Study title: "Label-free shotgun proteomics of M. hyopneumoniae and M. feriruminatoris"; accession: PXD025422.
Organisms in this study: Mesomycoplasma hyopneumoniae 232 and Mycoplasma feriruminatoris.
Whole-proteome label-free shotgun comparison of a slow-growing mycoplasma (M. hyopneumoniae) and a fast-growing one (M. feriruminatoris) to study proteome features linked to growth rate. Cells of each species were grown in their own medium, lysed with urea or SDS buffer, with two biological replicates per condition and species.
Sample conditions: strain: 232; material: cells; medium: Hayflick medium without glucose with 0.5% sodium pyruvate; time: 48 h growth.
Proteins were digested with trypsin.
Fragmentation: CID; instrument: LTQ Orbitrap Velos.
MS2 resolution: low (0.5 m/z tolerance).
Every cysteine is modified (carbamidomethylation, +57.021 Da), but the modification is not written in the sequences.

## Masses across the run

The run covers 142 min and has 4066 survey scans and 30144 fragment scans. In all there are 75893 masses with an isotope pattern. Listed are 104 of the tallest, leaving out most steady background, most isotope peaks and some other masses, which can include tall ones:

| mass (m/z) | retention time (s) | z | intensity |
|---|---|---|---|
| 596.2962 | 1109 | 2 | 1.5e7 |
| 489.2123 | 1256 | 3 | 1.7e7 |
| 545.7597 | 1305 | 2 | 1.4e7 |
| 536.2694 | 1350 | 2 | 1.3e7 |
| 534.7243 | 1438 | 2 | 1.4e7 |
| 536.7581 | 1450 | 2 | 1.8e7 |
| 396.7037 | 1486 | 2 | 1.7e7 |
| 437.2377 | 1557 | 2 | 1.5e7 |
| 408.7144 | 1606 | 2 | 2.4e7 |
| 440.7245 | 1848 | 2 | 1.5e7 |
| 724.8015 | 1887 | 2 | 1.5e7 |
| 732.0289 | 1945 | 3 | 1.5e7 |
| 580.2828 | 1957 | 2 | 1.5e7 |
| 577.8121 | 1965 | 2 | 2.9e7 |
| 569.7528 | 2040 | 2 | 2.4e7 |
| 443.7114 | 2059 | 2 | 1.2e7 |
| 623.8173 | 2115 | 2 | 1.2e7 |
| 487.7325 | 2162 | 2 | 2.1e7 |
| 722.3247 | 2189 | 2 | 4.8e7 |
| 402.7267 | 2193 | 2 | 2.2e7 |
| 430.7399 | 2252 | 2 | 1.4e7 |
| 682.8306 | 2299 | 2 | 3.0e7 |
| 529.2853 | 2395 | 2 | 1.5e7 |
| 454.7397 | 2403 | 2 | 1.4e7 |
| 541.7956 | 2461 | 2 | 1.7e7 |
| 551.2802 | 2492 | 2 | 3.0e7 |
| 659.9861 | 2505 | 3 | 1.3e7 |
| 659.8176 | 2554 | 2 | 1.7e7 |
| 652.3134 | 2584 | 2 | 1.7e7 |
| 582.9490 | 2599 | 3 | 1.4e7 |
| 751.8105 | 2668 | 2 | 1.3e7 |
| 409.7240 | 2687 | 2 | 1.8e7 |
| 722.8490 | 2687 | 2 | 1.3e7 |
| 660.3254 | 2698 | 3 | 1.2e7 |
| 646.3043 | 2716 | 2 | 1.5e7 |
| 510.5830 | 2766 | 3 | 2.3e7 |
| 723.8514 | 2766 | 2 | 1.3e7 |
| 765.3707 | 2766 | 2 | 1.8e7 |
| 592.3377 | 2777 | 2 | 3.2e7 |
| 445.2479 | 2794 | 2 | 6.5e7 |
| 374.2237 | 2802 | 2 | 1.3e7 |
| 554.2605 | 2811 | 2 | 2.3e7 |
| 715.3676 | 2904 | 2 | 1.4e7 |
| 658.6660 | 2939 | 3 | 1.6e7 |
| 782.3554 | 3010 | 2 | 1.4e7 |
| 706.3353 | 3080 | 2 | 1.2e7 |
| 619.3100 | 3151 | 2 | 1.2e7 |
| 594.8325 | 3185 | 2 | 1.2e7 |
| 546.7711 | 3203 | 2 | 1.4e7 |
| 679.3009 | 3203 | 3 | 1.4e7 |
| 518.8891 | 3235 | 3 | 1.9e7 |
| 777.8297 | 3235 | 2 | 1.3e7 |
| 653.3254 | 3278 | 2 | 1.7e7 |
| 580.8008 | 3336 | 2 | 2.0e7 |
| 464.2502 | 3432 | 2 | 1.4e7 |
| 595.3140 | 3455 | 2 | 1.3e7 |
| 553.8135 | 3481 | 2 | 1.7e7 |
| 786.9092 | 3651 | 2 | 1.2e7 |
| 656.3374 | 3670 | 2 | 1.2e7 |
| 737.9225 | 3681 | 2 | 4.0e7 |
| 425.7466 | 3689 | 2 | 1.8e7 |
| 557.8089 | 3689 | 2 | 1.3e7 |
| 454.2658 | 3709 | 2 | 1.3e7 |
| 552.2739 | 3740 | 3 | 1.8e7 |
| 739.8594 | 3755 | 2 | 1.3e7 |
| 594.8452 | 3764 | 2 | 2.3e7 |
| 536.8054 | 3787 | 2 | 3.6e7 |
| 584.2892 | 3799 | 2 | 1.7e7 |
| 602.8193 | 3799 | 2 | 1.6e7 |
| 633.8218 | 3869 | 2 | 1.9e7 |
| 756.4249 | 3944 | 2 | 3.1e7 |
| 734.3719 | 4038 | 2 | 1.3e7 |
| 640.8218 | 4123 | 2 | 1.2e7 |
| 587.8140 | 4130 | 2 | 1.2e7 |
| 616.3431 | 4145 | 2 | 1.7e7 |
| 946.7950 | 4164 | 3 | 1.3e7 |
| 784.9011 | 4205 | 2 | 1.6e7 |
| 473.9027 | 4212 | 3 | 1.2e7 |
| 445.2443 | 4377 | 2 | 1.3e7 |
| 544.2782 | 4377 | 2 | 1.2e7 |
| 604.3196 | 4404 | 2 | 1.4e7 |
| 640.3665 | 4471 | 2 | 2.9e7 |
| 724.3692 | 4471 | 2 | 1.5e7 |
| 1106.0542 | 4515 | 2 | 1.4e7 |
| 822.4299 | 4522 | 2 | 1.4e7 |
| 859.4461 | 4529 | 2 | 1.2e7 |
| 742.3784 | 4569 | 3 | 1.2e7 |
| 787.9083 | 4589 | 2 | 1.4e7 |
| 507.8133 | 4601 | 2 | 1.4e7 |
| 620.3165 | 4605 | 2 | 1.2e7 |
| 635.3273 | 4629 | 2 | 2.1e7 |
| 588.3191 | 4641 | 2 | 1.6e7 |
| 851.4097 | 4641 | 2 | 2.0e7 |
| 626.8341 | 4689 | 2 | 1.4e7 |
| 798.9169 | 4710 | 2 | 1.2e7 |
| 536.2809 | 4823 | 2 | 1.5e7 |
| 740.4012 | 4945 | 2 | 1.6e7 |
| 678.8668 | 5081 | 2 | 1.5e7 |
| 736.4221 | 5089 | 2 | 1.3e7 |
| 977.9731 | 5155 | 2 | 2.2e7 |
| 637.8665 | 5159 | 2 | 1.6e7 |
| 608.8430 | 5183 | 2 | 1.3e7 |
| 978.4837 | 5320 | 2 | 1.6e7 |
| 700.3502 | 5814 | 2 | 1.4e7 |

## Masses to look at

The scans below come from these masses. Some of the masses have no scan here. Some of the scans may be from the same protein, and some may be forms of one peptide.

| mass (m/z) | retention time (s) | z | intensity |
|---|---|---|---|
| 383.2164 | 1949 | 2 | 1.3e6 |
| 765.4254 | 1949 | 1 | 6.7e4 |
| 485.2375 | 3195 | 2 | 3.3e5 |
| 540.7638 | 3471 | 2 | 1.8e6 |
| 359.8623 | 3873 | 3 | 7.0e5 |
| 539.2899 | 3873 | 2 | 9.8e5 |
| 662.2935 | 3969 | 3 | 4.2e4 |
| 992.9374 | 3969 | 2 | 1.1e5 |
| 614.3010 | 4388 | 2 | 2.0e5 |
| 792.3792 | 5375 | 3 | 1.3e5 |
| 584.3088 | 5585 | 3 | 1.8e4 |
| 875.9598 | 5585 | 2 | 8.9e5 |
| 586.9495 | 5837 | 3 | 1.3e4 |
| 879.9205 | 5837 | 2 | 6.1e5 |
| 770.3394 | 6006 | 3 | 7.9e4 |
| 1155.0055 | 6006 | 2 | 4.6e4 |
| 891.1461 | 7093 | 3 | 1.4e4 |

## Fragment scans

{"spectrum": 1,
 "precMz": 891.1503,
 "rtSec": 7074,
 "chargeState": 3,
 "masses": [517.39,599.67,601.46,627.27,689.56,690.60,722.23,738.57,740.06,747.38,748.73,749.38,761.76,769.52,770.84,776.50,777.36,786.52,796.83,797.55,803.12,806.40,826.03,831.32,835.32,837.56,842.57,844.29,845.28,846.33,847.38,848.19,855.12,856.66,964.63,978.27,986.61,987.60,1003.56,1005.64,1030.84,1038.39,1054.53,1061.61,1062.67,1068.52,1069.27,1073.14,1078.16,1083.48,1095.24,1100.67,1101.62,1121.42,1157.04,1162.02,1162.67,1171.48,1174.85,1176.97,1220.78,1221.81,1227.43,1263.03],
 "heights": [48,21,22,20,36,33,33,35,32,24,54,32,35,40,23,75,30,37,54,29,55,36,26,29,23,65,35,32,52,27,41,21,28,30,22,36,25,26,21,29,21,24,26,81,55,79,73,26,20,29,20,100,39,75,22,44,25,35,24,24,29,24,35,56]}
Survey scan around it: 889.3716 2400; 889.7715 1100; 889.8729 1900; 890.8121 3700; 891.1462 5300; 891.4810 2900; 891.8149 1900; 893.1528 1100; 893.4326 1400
Assignment: unknown

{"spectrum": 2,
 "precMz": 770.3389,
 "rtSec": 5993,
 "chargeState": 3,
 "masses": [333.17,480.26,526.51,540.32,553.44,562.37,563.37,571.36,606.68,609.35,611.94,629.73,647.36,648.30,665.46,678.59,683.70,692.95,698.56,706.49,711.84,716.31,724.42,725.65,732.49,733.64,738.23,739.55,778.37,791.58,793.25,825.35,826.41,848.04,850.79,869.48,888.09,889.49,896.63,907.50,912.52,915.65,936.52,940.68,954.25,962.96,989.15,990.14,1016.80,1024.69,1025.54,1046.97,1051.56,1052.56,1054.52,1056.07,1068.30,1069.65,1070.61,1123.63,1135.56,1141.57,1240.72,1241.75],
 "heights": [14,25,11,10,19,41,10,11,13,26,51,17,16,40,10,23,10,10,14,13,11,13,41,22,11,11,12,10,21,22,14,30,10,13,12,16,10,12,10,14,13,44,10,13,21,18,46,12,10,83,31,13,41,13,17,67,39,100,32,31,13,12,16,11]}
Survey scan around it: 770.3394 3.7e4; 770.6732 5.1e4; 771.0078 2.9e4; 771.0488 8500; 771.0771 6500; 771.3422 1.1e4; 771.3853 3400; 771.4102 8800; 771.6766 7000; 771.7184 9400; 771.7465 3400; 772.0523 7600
Assignment: QAGFNFIEM[Oxidation]SVDETDEFASR 99%
Protein: L-ribulose-5-phosphate 3-epimerase (sgaU, Q600L5, Mesomycoplasma hyopneumoniae)
Annotation: {"333.17": "y3", "480.26": "y4", "562.37": "b10-H2O++", "571.36": "b10++", "609.35": "y5", "611.94": "b11-H2O++", "647.36": "b6-H2O", "648.30": "b6-NH3", "665.46": "b6", "678.59": "b12++", "724.42": "y6", "778.37": "b7", "793.25": "b14++", "825.35": "y7", "826.41": "y7 iso1", "850.79": "b15++", "889.49": "b8-H2O", "896.63": "y15++", "907.50": "b8", "915.65": "b16++", "954.25": "y8", "989.15": "b17++", "1024.69": "b18++", "1054.52": "b9", "1068.30": "b19++", "1069.65": "y9", "1070.61": "y9 iso1", "1141.57": "b10", "1240.72": "b11", "1241.75": "b11 iso1"}

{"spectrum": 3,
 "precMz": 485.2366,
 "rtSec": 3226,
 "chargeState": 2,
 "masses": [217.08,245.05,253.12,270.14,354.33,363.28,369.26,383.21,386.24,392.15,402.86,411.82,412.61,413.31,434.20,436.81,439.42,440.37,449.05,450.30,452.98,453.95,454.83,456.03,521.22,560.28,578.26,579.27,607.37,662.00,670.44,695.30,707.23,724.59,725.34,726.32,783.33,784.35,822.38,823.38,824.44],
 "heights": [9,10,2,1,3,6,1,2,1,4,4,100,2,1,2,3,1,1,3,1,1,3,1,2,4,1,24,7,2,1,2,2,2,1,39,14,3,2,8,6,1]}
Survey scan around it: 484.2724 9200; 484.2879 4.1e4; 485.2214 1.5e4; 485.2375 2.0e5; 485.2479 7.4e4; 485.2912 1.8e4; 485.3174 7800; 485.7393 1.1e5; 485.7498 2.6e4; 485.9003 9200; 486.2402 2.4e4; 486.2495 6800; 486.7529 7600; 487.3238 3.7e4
Assignment: FPFGSASEK 99%
Protein: L-ribulose-5-phosphate 3-epimerase (sgaU, Q600L5, Mesomycoplasma hyopneumoniae)
Annotation: {"217.08": "a2", "245.05": "b2", "392.15": "b3", "411.82": "y8++", "449.05": "b4", "521.22": "y5", "578.26": "y6", "707.23": "y7-H2O", "725.34": "y7", "726.32": "y7 iso1", "822.38": "y8", "823.38": "b8", "824.44": "b8 iso1"}

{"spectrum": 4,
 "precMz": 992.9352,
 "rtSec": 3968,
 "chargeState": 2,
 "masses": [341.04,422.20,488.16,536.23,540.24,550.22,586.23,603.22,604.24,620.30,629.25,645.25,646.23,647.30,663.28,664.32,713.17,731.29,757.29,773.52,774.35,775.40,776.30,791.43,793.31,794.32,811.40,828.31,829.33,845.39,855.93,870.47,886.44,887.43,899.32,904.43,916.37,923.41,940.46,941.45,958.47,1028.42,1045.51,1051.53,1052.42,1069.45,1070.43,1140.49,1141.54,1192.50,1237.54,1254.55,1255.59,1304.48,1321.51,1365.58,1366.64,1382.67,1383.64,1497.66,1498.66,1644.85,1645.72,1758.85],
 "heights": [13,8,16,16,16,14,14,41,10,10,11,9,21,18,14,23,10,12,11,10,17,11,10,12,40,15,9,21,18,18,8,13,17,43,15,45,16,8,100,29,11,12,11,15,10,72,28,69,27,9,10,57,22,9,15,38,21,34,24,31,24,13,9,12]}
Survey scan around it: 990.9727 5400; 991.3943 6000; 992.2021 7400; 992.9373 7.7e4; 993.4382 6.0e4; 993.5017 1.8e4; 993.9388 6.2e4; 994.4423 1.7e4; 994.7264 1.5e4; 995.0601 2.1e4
Assignment: PENFDQNAEFEQNFQK 99%
Protein: L-ribulose-5-phosphate 3-epimerase (sgaU, Q600L5, Mesomycoplasma hyopneumoniae)
Annotation: {"341.04": "b3", "422.20": "y3", "488.16": "b4", "536.23": "y4", "586.23": "b5-NH3", "603.22": "b5", "604.24": "b5 iso1", "646.23": "y5-H2O", "664.32": "y5", "731.29": "b6", "793.31": "y6", "794.32": "y6 iso1", "828.31": "b7-NH3", "845.39": "b7", "899.32": "b8-NH3", "916.37": "b8", "923.41": "y7-NH3", "940.46": "y7", "941.45": "y7 iso1", "1028.42": "b9-NH3", "1045.51": "b9", "1069.45": "y8", "1070.43": "y8 iso1", "1140.49": "y9", "1141.54": "y9 iso1", "1192.50": "b10", "1237.54": "y10-NH3", "1254.55": "y10", "1255.59": "y10 iso1", "1304.48": "b11-NH3", "1321.51": "b11", "1365.58": "y11-NH3", "1366.64": "y11-NH3 iso1", "1382.67": "y11", "1383.64": "y11 iso1", "1497.66": "y12", "1498.66": "y12 iso1", "1644.85": "y13", "1645.72": "y13 iso1", "1758.85": "y14"}

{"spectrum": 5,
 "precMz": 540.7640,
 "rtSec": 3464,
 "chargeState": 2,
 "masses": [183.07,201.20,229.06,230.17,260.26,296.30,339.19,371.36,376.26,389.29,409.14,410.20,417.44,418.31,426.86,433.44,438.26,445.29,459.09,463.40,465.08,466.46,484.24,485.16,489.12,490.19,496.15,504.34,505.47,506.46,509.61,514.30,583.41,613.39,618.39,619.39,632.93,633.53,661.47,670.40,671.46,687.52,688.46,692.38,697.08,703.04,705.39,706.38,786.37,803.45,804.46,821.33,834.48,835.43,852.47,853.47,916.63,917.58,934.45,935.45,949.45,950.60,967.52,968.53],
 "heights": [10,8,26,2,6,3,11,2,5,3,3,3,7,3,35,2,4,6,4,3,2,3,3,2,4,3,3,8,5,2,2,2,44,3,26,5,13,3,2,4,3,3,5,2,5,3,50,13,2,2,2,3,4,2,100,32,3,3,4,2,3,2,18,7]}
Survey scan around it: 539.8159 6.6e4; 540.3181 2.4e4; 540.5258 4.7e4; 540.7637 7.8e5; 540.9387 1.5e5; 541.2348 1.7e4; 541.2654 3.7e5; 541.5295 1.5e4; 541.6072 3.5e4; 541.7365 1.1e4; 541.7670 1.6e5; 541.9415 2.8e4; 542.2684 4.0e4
Assignment: LDFSNDEIK 99%
Protein: L-ribulose-5-phosphate 3-epimerase (sgaU, Q600L5, Mesomycoplasma hyopneumoniae)
Annotation: {"201.20": "a2", "229.06": "b2", "260.26": "y2", "371.36": "y3-H2O", "376.26": "b3", "389.29": "y3", "426.86": "y7++", "445.29": "b4-H2O", "463.40": "b4", "484.24": "y8++", "504.34": "y4", "618.39": "y5", "619.39": "y5 iso1", "688.46": "y6-NH3", "692.38": "b6", "705.39": "y6", "706.38": "y6 iso1", "803.45": "b7-H2O", "821.33": "b7", "834.48": "y7-H2O", "852.47": "y7", "853.47": "y7 iso1", "934.45": "b8", "935.45": "b8 iso1", "949.45": "y8-H2O", "967.52": "y8", "968.53": "y8 iso1"}

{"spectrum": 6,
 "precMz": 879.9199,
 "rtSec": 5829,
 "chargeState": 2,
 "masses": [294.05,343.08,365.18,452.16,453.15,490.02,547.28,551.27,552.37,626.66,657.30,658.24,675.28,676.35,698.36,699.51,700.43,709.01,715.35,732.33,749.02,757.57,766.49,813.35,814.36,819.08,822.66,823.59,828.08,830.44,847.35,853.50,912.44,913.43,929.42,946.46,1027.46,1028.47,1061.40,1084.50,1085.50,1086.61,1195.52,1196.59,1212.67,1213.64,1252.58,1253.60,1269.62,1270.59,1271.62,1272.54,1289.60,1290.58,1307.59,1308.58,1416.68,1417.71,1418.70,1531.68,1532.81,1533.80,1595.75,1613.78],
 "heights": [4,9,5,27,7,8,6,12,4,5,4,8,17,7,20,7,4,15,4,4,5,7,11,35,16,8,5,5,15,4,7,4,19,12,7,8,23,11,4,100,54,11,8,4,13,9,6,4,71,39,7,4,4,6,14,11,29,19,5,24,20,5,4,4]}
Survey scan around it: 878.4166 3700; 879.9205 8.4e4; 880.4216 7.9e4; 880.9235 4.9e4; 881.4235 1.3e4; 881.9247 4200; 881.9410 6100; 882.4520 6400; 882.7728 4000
Assignment: NLDFGQGDVDFVSAFK 99%
Protein: L-ribulose-5-phosphate 3-epimerase (sgaU, Q600L5, Mesomycoplasma hyopneumoniae)
Annotation: {"294.05": "y2", "343.08": "b3", "365.18": "y3", "452.16": "y4", "453.15": "y4 iso1", "490.02": "b4", "547.28": "b5", "551.27": "y5", "552.37": "y5 iso1", "657.30": "b6-H2O", "658.24": "b6-NH3", "675.28": "b6", "676.35": "b6 iso1", "698.36": "y6", "699.51": "y6 iso1", "709.01": "y13++", "715.35": "b7-NH3", "732.33": "b7", "766.49": "y14++", "813.35": "y7", "814.36": "y7 iso1", "830.44": "b8-NH3", "847.35": "b8", "912.44": "y8", "913.43": "y8 iso1", "929.42": "b9-NH3", "946.46": "b9", "1027.46": "y9", "1028.47": "y9 iso1", "1061.40": "b10", "1084.50": "y10", "1085.50": "y10 iso1", "1195.52": "y11-NH3", "1196.59": "y11-NH3 iso1", "1212.67": "y11", "1213.64": "y11 iso1", "1252.58": "y12-NH3", "1253.60": "y12-NH3 iso1", "1269.62": "y12", "1270.59": "y12 iso1", "1289.60": "b12-H2O", "1290.58": "b12-NH3", "1307.59": "b12", "1308.58": "b12 iso1", "1416.68": "y13", "1417.71": "y13 iso1", "1531.68": "y14", "1532.81": "y14 iso1", "1595.75": "b15-NH3"}

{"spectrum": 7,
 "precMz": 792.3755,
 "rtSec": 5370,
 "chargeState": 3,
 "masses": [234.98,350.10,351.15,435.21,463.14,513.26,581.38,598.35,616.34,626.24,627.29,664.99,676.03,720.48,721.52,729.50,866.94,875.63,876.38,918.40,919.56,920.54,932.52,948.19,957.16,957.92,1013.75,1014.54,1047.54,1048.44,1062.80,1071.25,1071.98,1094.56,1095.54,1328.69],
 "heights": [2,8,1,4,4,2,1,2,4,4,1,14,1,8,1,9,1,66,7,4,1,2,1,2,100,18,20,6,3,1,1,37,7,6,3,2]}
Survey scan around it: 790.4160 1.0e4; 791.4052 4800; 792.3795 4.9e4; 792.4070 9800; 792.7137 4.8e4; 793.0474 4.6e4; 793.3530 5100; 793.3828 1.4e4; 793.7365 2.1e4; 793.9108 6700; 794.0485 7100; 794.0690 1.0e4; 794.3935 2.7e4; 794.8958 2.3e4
Assignment: AYDIYYEEPHPNSEIFFIK 90%
Protein: L-ribulose-5-phosphate 3-epimerase (sgaU, Q600L5, Mesomycoplasma hyopneumoniae)
Annotation: {"350.10": "b3", "351.15": "b3 iso1", "435.21": "a4", "463.14": "b4", "616.34": "y10++", "626.24": "b5", "627.29": "b5 iso1", "664.99": "y11++", "720.48": "y12-H2O++", "729.50": "y12++", "875.63": "y14++", "918.40": "b7", "919.56": "b7 iso1", "957.16": "y15++", "1013.75": "y16++", "1047.54": "b8", "1048.44": "b8 iso1", "1071.25": "y17++", "1094.56": "y9", "1095.54": "y9 iso1", "1328.69": "y11"}

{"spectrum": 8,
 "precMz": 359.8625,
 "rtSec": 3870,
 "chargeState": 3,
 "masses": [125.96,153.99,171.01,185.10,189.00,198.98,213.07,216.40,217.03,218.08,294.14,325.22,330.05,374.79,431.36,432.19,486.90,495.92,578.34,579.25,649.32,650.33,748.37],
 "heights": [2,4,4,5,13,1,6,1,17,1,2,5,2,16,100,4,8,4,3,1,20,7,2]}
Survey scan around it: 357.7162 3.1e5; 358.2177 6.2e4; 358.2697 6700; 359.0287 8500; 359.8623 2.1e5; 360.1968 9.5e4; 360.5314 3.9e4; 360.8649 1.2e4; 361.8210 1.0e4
Assignment: SEIVAFHFK 99%
Protein: L-ribulose-5-phosphate 3-epimerase (sgaU, Q600L5, Mesomycoplasma hyopneumoniae)
Annotation: {"189.00": "a2", "217.03": "b2", "294.14": "y2", "325.22": "y5++", "374.79": "y6++", "431.36": "y7++", "486.90": "y8-H2O++", "495.92": "y8++", "578.34": "y4", "579.25": "y4 iso1", "649.32": "y5", "650.33": "y5 iso1", "748.37": "y6"}

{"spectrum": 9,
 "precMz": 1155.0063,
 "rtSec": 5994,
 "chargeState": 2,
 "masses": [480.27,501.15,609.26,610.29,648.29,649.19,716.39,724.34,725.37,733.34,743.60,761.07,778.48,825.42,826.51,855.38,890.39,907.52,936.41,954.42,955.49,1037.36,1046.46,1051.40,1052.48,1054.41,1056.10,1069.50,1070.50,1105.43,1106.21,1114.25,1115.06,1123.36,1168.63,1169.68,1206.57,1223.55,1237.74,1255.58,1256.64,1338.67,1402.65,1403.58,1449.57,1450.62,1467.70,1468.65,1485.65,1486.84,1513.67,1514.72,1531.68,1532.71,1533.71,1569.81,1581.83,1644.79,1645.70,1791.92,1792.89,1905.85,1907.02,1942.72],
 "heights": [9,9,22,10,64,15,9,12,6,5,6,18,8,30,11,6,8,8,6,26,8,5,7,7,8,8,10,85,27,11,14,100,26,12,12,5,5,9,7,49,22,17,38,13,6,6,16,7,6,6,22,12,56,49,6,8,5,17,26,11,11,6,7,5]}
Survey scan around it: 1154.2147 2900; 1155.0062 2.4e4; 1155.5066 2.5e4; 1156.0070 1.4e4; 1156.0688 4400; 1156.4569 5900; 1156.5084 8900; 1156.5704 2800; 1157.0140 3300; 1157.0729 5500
The same neutral mass as scan 2, at another charge and at about the same time. The peaks in common include scan 2's b8, b9, y4, y5, y6, y7, y8 and y9.
Assignment: QAGFNFIEM[Oxidation]SVDETDEFASR 99%
Protein: L-ribulose-5-phosphate 3-epimerase (sgaU, Q600L5, Mesomycoplasma hyopneumoniae)
Annotation: {"480.27": "y4", "501.15": "b5-NH3", "609.26": "y5", "610.29": "y5 iso1", "648.29": "b6-NH3", "649.19": "b6-NH3 iso1", "724.34": "y6", "725.37": "y6 iso1", "778.48": "b7", "825.42": "y7", "826.51": "y7 iso1", "890.39": "b8-NH3", "907.52": "b8", "936.41": "y8-H2O", "954.42": "y8", "955.49": "y8 iso1", "1037.36": "b9-NH3", "1046.46": "y18-H2O++", "1051.40": "y9-H2O", "1052.48": "y9-NH3", "1054.41": "b9", "1069.50": "y9", "1070.50": "y9 iso1", "1168.63": "y10", "1169.68": "y10 iso1", "1223.55": "b11-NH3", "1255.58": "y11", "1256.64": "y11 iso1", "1338.67": "b12-NH3", "1402.65": "y12", "1403.58": "y12 iso1", "1467.70": "b13-NH3", "1468.65": "b13-NH3 iso1", "1513.67": "y13-H2O", "1514.72": "y13-H2O iso1", "1531.68": "y13", "1532.71": "y13 iso1", "1644.79": "y14", "1791.92": "y15", "1792.89": "y15 iso1", "1905.85": "y16", "1907.02": "y16 iso1"}

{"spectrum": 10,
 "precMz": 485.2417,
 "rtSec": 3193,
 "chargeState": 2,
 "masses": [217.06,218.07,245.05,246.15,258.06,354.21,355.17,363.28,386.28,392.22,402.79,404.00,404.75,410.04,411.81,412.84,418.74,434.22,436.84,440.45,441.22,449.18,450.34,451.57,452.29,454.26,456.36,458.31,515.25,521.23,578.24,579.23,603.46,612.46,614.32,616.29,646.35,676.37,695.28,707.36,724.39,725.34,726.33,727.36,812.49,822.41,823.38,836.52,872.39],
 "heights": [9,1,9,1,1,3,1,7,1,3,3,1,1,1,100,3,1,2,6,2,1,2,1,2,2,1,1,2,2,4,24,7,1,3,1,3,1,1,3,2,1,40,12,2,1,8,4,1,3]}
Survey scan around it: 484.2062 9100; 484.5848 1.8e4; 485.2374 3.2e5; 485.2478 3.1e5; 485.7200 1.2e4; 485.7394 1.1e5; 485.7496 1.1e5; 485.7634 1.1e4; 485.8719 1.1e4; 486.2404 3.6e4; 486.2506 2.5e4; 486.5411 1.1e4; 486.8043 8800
The same precursor as scan 3. Recurring here: scan 3's b3, b4, b8, y5, y6, y7, y8 and y8++.
Assignment: FPFGSASEK 90%
Protein: L-ribulose-5-phosphate 3-epimerase (sgaU, Q600L5, Mesomycoplasma hyopneumoniae)
Annotation: {"217.06": "a2", "245.05": "b2", "354.21": "y7-H2O++", "392.22": "b3", "402.79": "y8-H2O++", "411.81": "y8++", "449.18": "b4", "521.23": "y5", "578.24": "y6", "579.23": "y6 iso1", "707.36": "y7-H2O", "725.34": "y7", "726.33": "y7 iso1", "822.41": "y8", "823.38": "b8"}

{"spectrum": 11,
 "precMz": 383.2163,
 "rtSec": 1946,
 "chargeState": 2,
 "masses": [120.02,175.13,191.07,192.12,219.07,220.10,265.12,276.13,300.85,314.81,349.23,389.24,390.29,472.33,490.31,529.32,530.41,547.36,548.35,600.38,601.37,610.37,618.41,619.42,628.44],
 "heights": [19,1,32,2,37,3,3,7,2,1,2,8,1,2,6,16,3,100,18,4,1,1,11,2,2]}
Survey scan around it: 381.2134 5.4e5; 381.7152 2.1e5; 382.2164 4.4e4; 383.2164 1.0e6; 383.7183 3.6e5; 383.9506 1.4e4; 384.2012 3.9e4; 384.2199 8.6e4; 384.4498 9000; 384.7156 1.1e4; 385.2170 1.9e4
Assignment: FAGTITR 99%
Protein: L-ribulose-5-phosphate 3-epimerase (sgaU, Q600L5, Mesomycoplasma hyopneumoniae)
Annotation: {"175.13": "y1", "191.07": "a2", "219.07": "b2", "265.12": "y5-H2O++", "389.24": "y3", "390.29": "y3 iso1", "529.32": "y5-H2O", "530.41": "y5-H2O iso1", "547.36": "y5", "548.35": "y5 iso1", "600.38": "y6-H2O", "618.41": "y6", "619.42": "y6 iso1"}

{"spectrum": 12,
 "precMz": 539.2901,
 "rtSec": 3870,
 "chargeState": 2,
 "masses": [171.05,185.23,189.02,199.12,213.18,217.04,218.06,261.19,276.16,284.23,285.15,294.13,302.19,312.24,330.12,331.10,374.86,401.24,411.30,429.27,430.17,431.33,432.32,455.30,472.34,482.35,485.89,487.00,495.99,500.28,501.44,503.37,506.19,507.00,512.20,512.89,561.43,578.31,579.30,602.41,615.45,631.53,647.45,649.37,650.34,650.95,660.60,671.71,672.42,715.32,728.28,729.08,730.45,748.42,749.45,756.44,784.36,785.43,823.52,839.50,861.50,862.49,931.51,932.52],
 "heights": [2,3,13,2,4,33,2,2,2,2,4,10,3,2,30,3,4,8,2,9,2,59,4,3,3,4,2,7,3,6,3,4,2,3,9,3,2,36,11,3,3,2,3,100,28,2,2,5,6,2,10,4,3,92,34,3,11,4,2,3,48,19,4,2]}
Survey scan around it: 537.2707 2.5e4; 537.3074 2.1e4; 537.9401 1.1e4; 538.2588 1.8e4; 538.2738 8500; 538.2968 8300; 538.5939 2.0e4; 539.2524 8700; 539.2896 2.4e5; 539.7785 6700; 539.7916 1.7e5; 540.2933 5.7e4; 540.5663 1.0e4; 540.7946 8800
The same neutral mass as scan 8, in a different charge state and at about the same time. Recurring here: that scan's b2, y2, y4, y5 and y6.
Assignment: SEIVAFHFK 99%
Protein: L-ribulose-5-phosphate 3-epimerase (sgaU, Q600L5, Mesomycoplasma hyopneumoniae)
Annotation: {"189.02": "a2", "199.12": "b2-H2O", "217.04": "b2", "276.16": "y2-H2O", "294.13": "y2", "302.19": "a3", "312.24": "b3-H2O", "330.12": "b3", "401.24": "a4", "411.30": "b4-H2O", "429.27": "b4", "430.17": "b4 iso1", "431.33": "y3", "432.32": "y3 iso1", "482.35": "b5-H2O", "500.28": "b5", "501.44": "b5 iso1", "578.31": "y4", "579.30": "y4 iso1", "647.45": "b6", "649.37": "y5", "650.34": "y5 iso1", "730.45": "y6-H2O", "748.42": "y6", "749.45": "y6 iso1", "756.44": "a7", "784.36": "b7", "785.43": "b7 iso1", "861.50": "y7", "862.49": "y7 iso1", "931.51": "b8", "932.52": "b8 iso1"}

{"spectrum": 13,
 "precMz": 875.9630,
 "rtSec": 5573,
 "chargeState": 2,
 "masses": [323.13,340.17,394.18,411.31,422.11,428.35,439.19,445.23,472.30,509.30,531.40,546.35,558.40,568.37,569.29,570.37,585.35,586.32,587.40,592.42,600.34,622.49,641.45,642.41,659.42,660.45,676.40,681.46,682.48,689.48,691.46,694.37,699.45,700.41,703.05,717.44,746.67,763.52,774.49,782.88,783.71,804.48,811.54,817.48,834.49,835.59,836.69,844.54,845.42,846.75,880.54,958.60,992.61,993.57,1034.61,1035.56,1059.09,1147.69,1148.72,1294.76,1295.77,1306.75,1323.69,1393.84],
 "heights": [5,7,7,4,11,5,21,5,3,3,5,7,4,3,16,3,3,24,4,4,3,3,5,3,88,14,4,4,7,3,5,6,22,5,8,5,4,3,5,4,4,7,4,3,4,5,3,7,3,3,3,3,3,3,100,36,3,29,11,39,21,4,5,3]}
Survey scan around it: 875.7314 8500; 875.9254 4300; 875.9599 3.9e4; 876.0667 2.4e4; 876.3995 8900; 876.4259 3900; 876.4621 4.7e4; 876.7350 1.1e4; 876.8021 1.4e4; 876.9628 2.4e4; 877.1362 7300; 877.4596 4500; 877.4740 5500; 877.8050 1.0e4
Assignment: SVGGGVFLYPDLGNLSR 99%
Protein: L-ribulose-5-phosphate 3-epimerase (sgaU, Q600L5, Mesomycoplasma hyopneumoniae)
Annotation: {"340.17": "b5-H2O", "439.19": "b6-H2O", "472.30": "y4-NH3", "546.35": "y5", "586.32": "b7-H2O", "587.40": "b7-H2O iso1", "641.45": "y6-H2O", "659.42": "y6", "660.45": "y6 iso1", "689.48": "a8", "699.45": "b8-H2O", "700.41": "b8-H2O iso1", "717.44": "b8", "774.49": "y7", "880.54": "b9", "1034.61": "y9", "1035.56": "y9 iso1", "1147.69": "y10", "1148.72": "y10 iso1", "1294.76": "y11", "1295.77": "y11 iso1", "1393.84": "y12"}

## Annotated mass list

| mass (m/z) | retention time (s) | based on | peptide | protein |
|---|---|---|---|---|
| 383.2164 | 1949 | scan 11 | FAGTITR | sgaU |
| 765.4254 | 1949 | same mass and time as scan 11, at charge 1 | FAGTITR | sgaU |
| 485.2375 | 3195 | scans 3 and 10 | FPFGSASEK | sgaU |
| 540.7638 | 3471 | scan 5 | LDFSNDEIK | sgaU |
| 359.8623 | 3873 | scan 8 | SEIVAFHFK | sgaU |
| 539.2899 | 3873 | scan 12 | SEIVAFHFK | sgaU |
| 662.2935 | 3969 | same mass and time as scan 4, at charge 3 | PENFDQNAEFEQNFQK | sgaU |
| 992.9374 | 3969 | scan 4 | PENFDQNAEFEQNFQK | sgaU |
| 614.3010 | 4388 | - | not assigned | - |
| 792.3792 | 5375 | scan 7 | AYDIYYEEPHPNSEIFFIK | sgaU |
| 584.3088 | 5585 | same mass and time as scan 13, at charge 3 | SVGGGVFLYPDLGNLSR | sgaU |
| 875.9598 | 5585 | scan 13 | SVGGGVFLYPDLGNLSR | sgaU |
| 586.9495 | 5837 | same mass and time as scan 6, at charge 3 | NLDFGQGDVDFVSAFK | sgaU |
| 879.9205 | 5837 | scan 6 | NLDFGQGDVDFVSAFK | sgaU |
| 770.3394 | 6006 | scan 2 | QAGFNFIEM[Oxidation]SVDETDEFASR | sgaU |
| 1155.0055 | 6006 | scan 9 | QAGFNFIEM[Oxidation]SVDETDEFASR | sgaU |
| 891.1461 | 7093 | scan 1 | not assigned | - |

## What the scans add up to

- Scans 2, 3, 4, 5, 6, 7, 8, 9, 10, 11, 12 and 13: 9 peptides of L-ribulose-5-phosphate 3-epimerase (sgaU, Q600L5, Mesomycoplasma hyopneumoniae). These scans cover residues 47-75, 99-107, 135-153, 178-184, 191-207, 221-229, 238-253 and 272-287 of its 309 residues.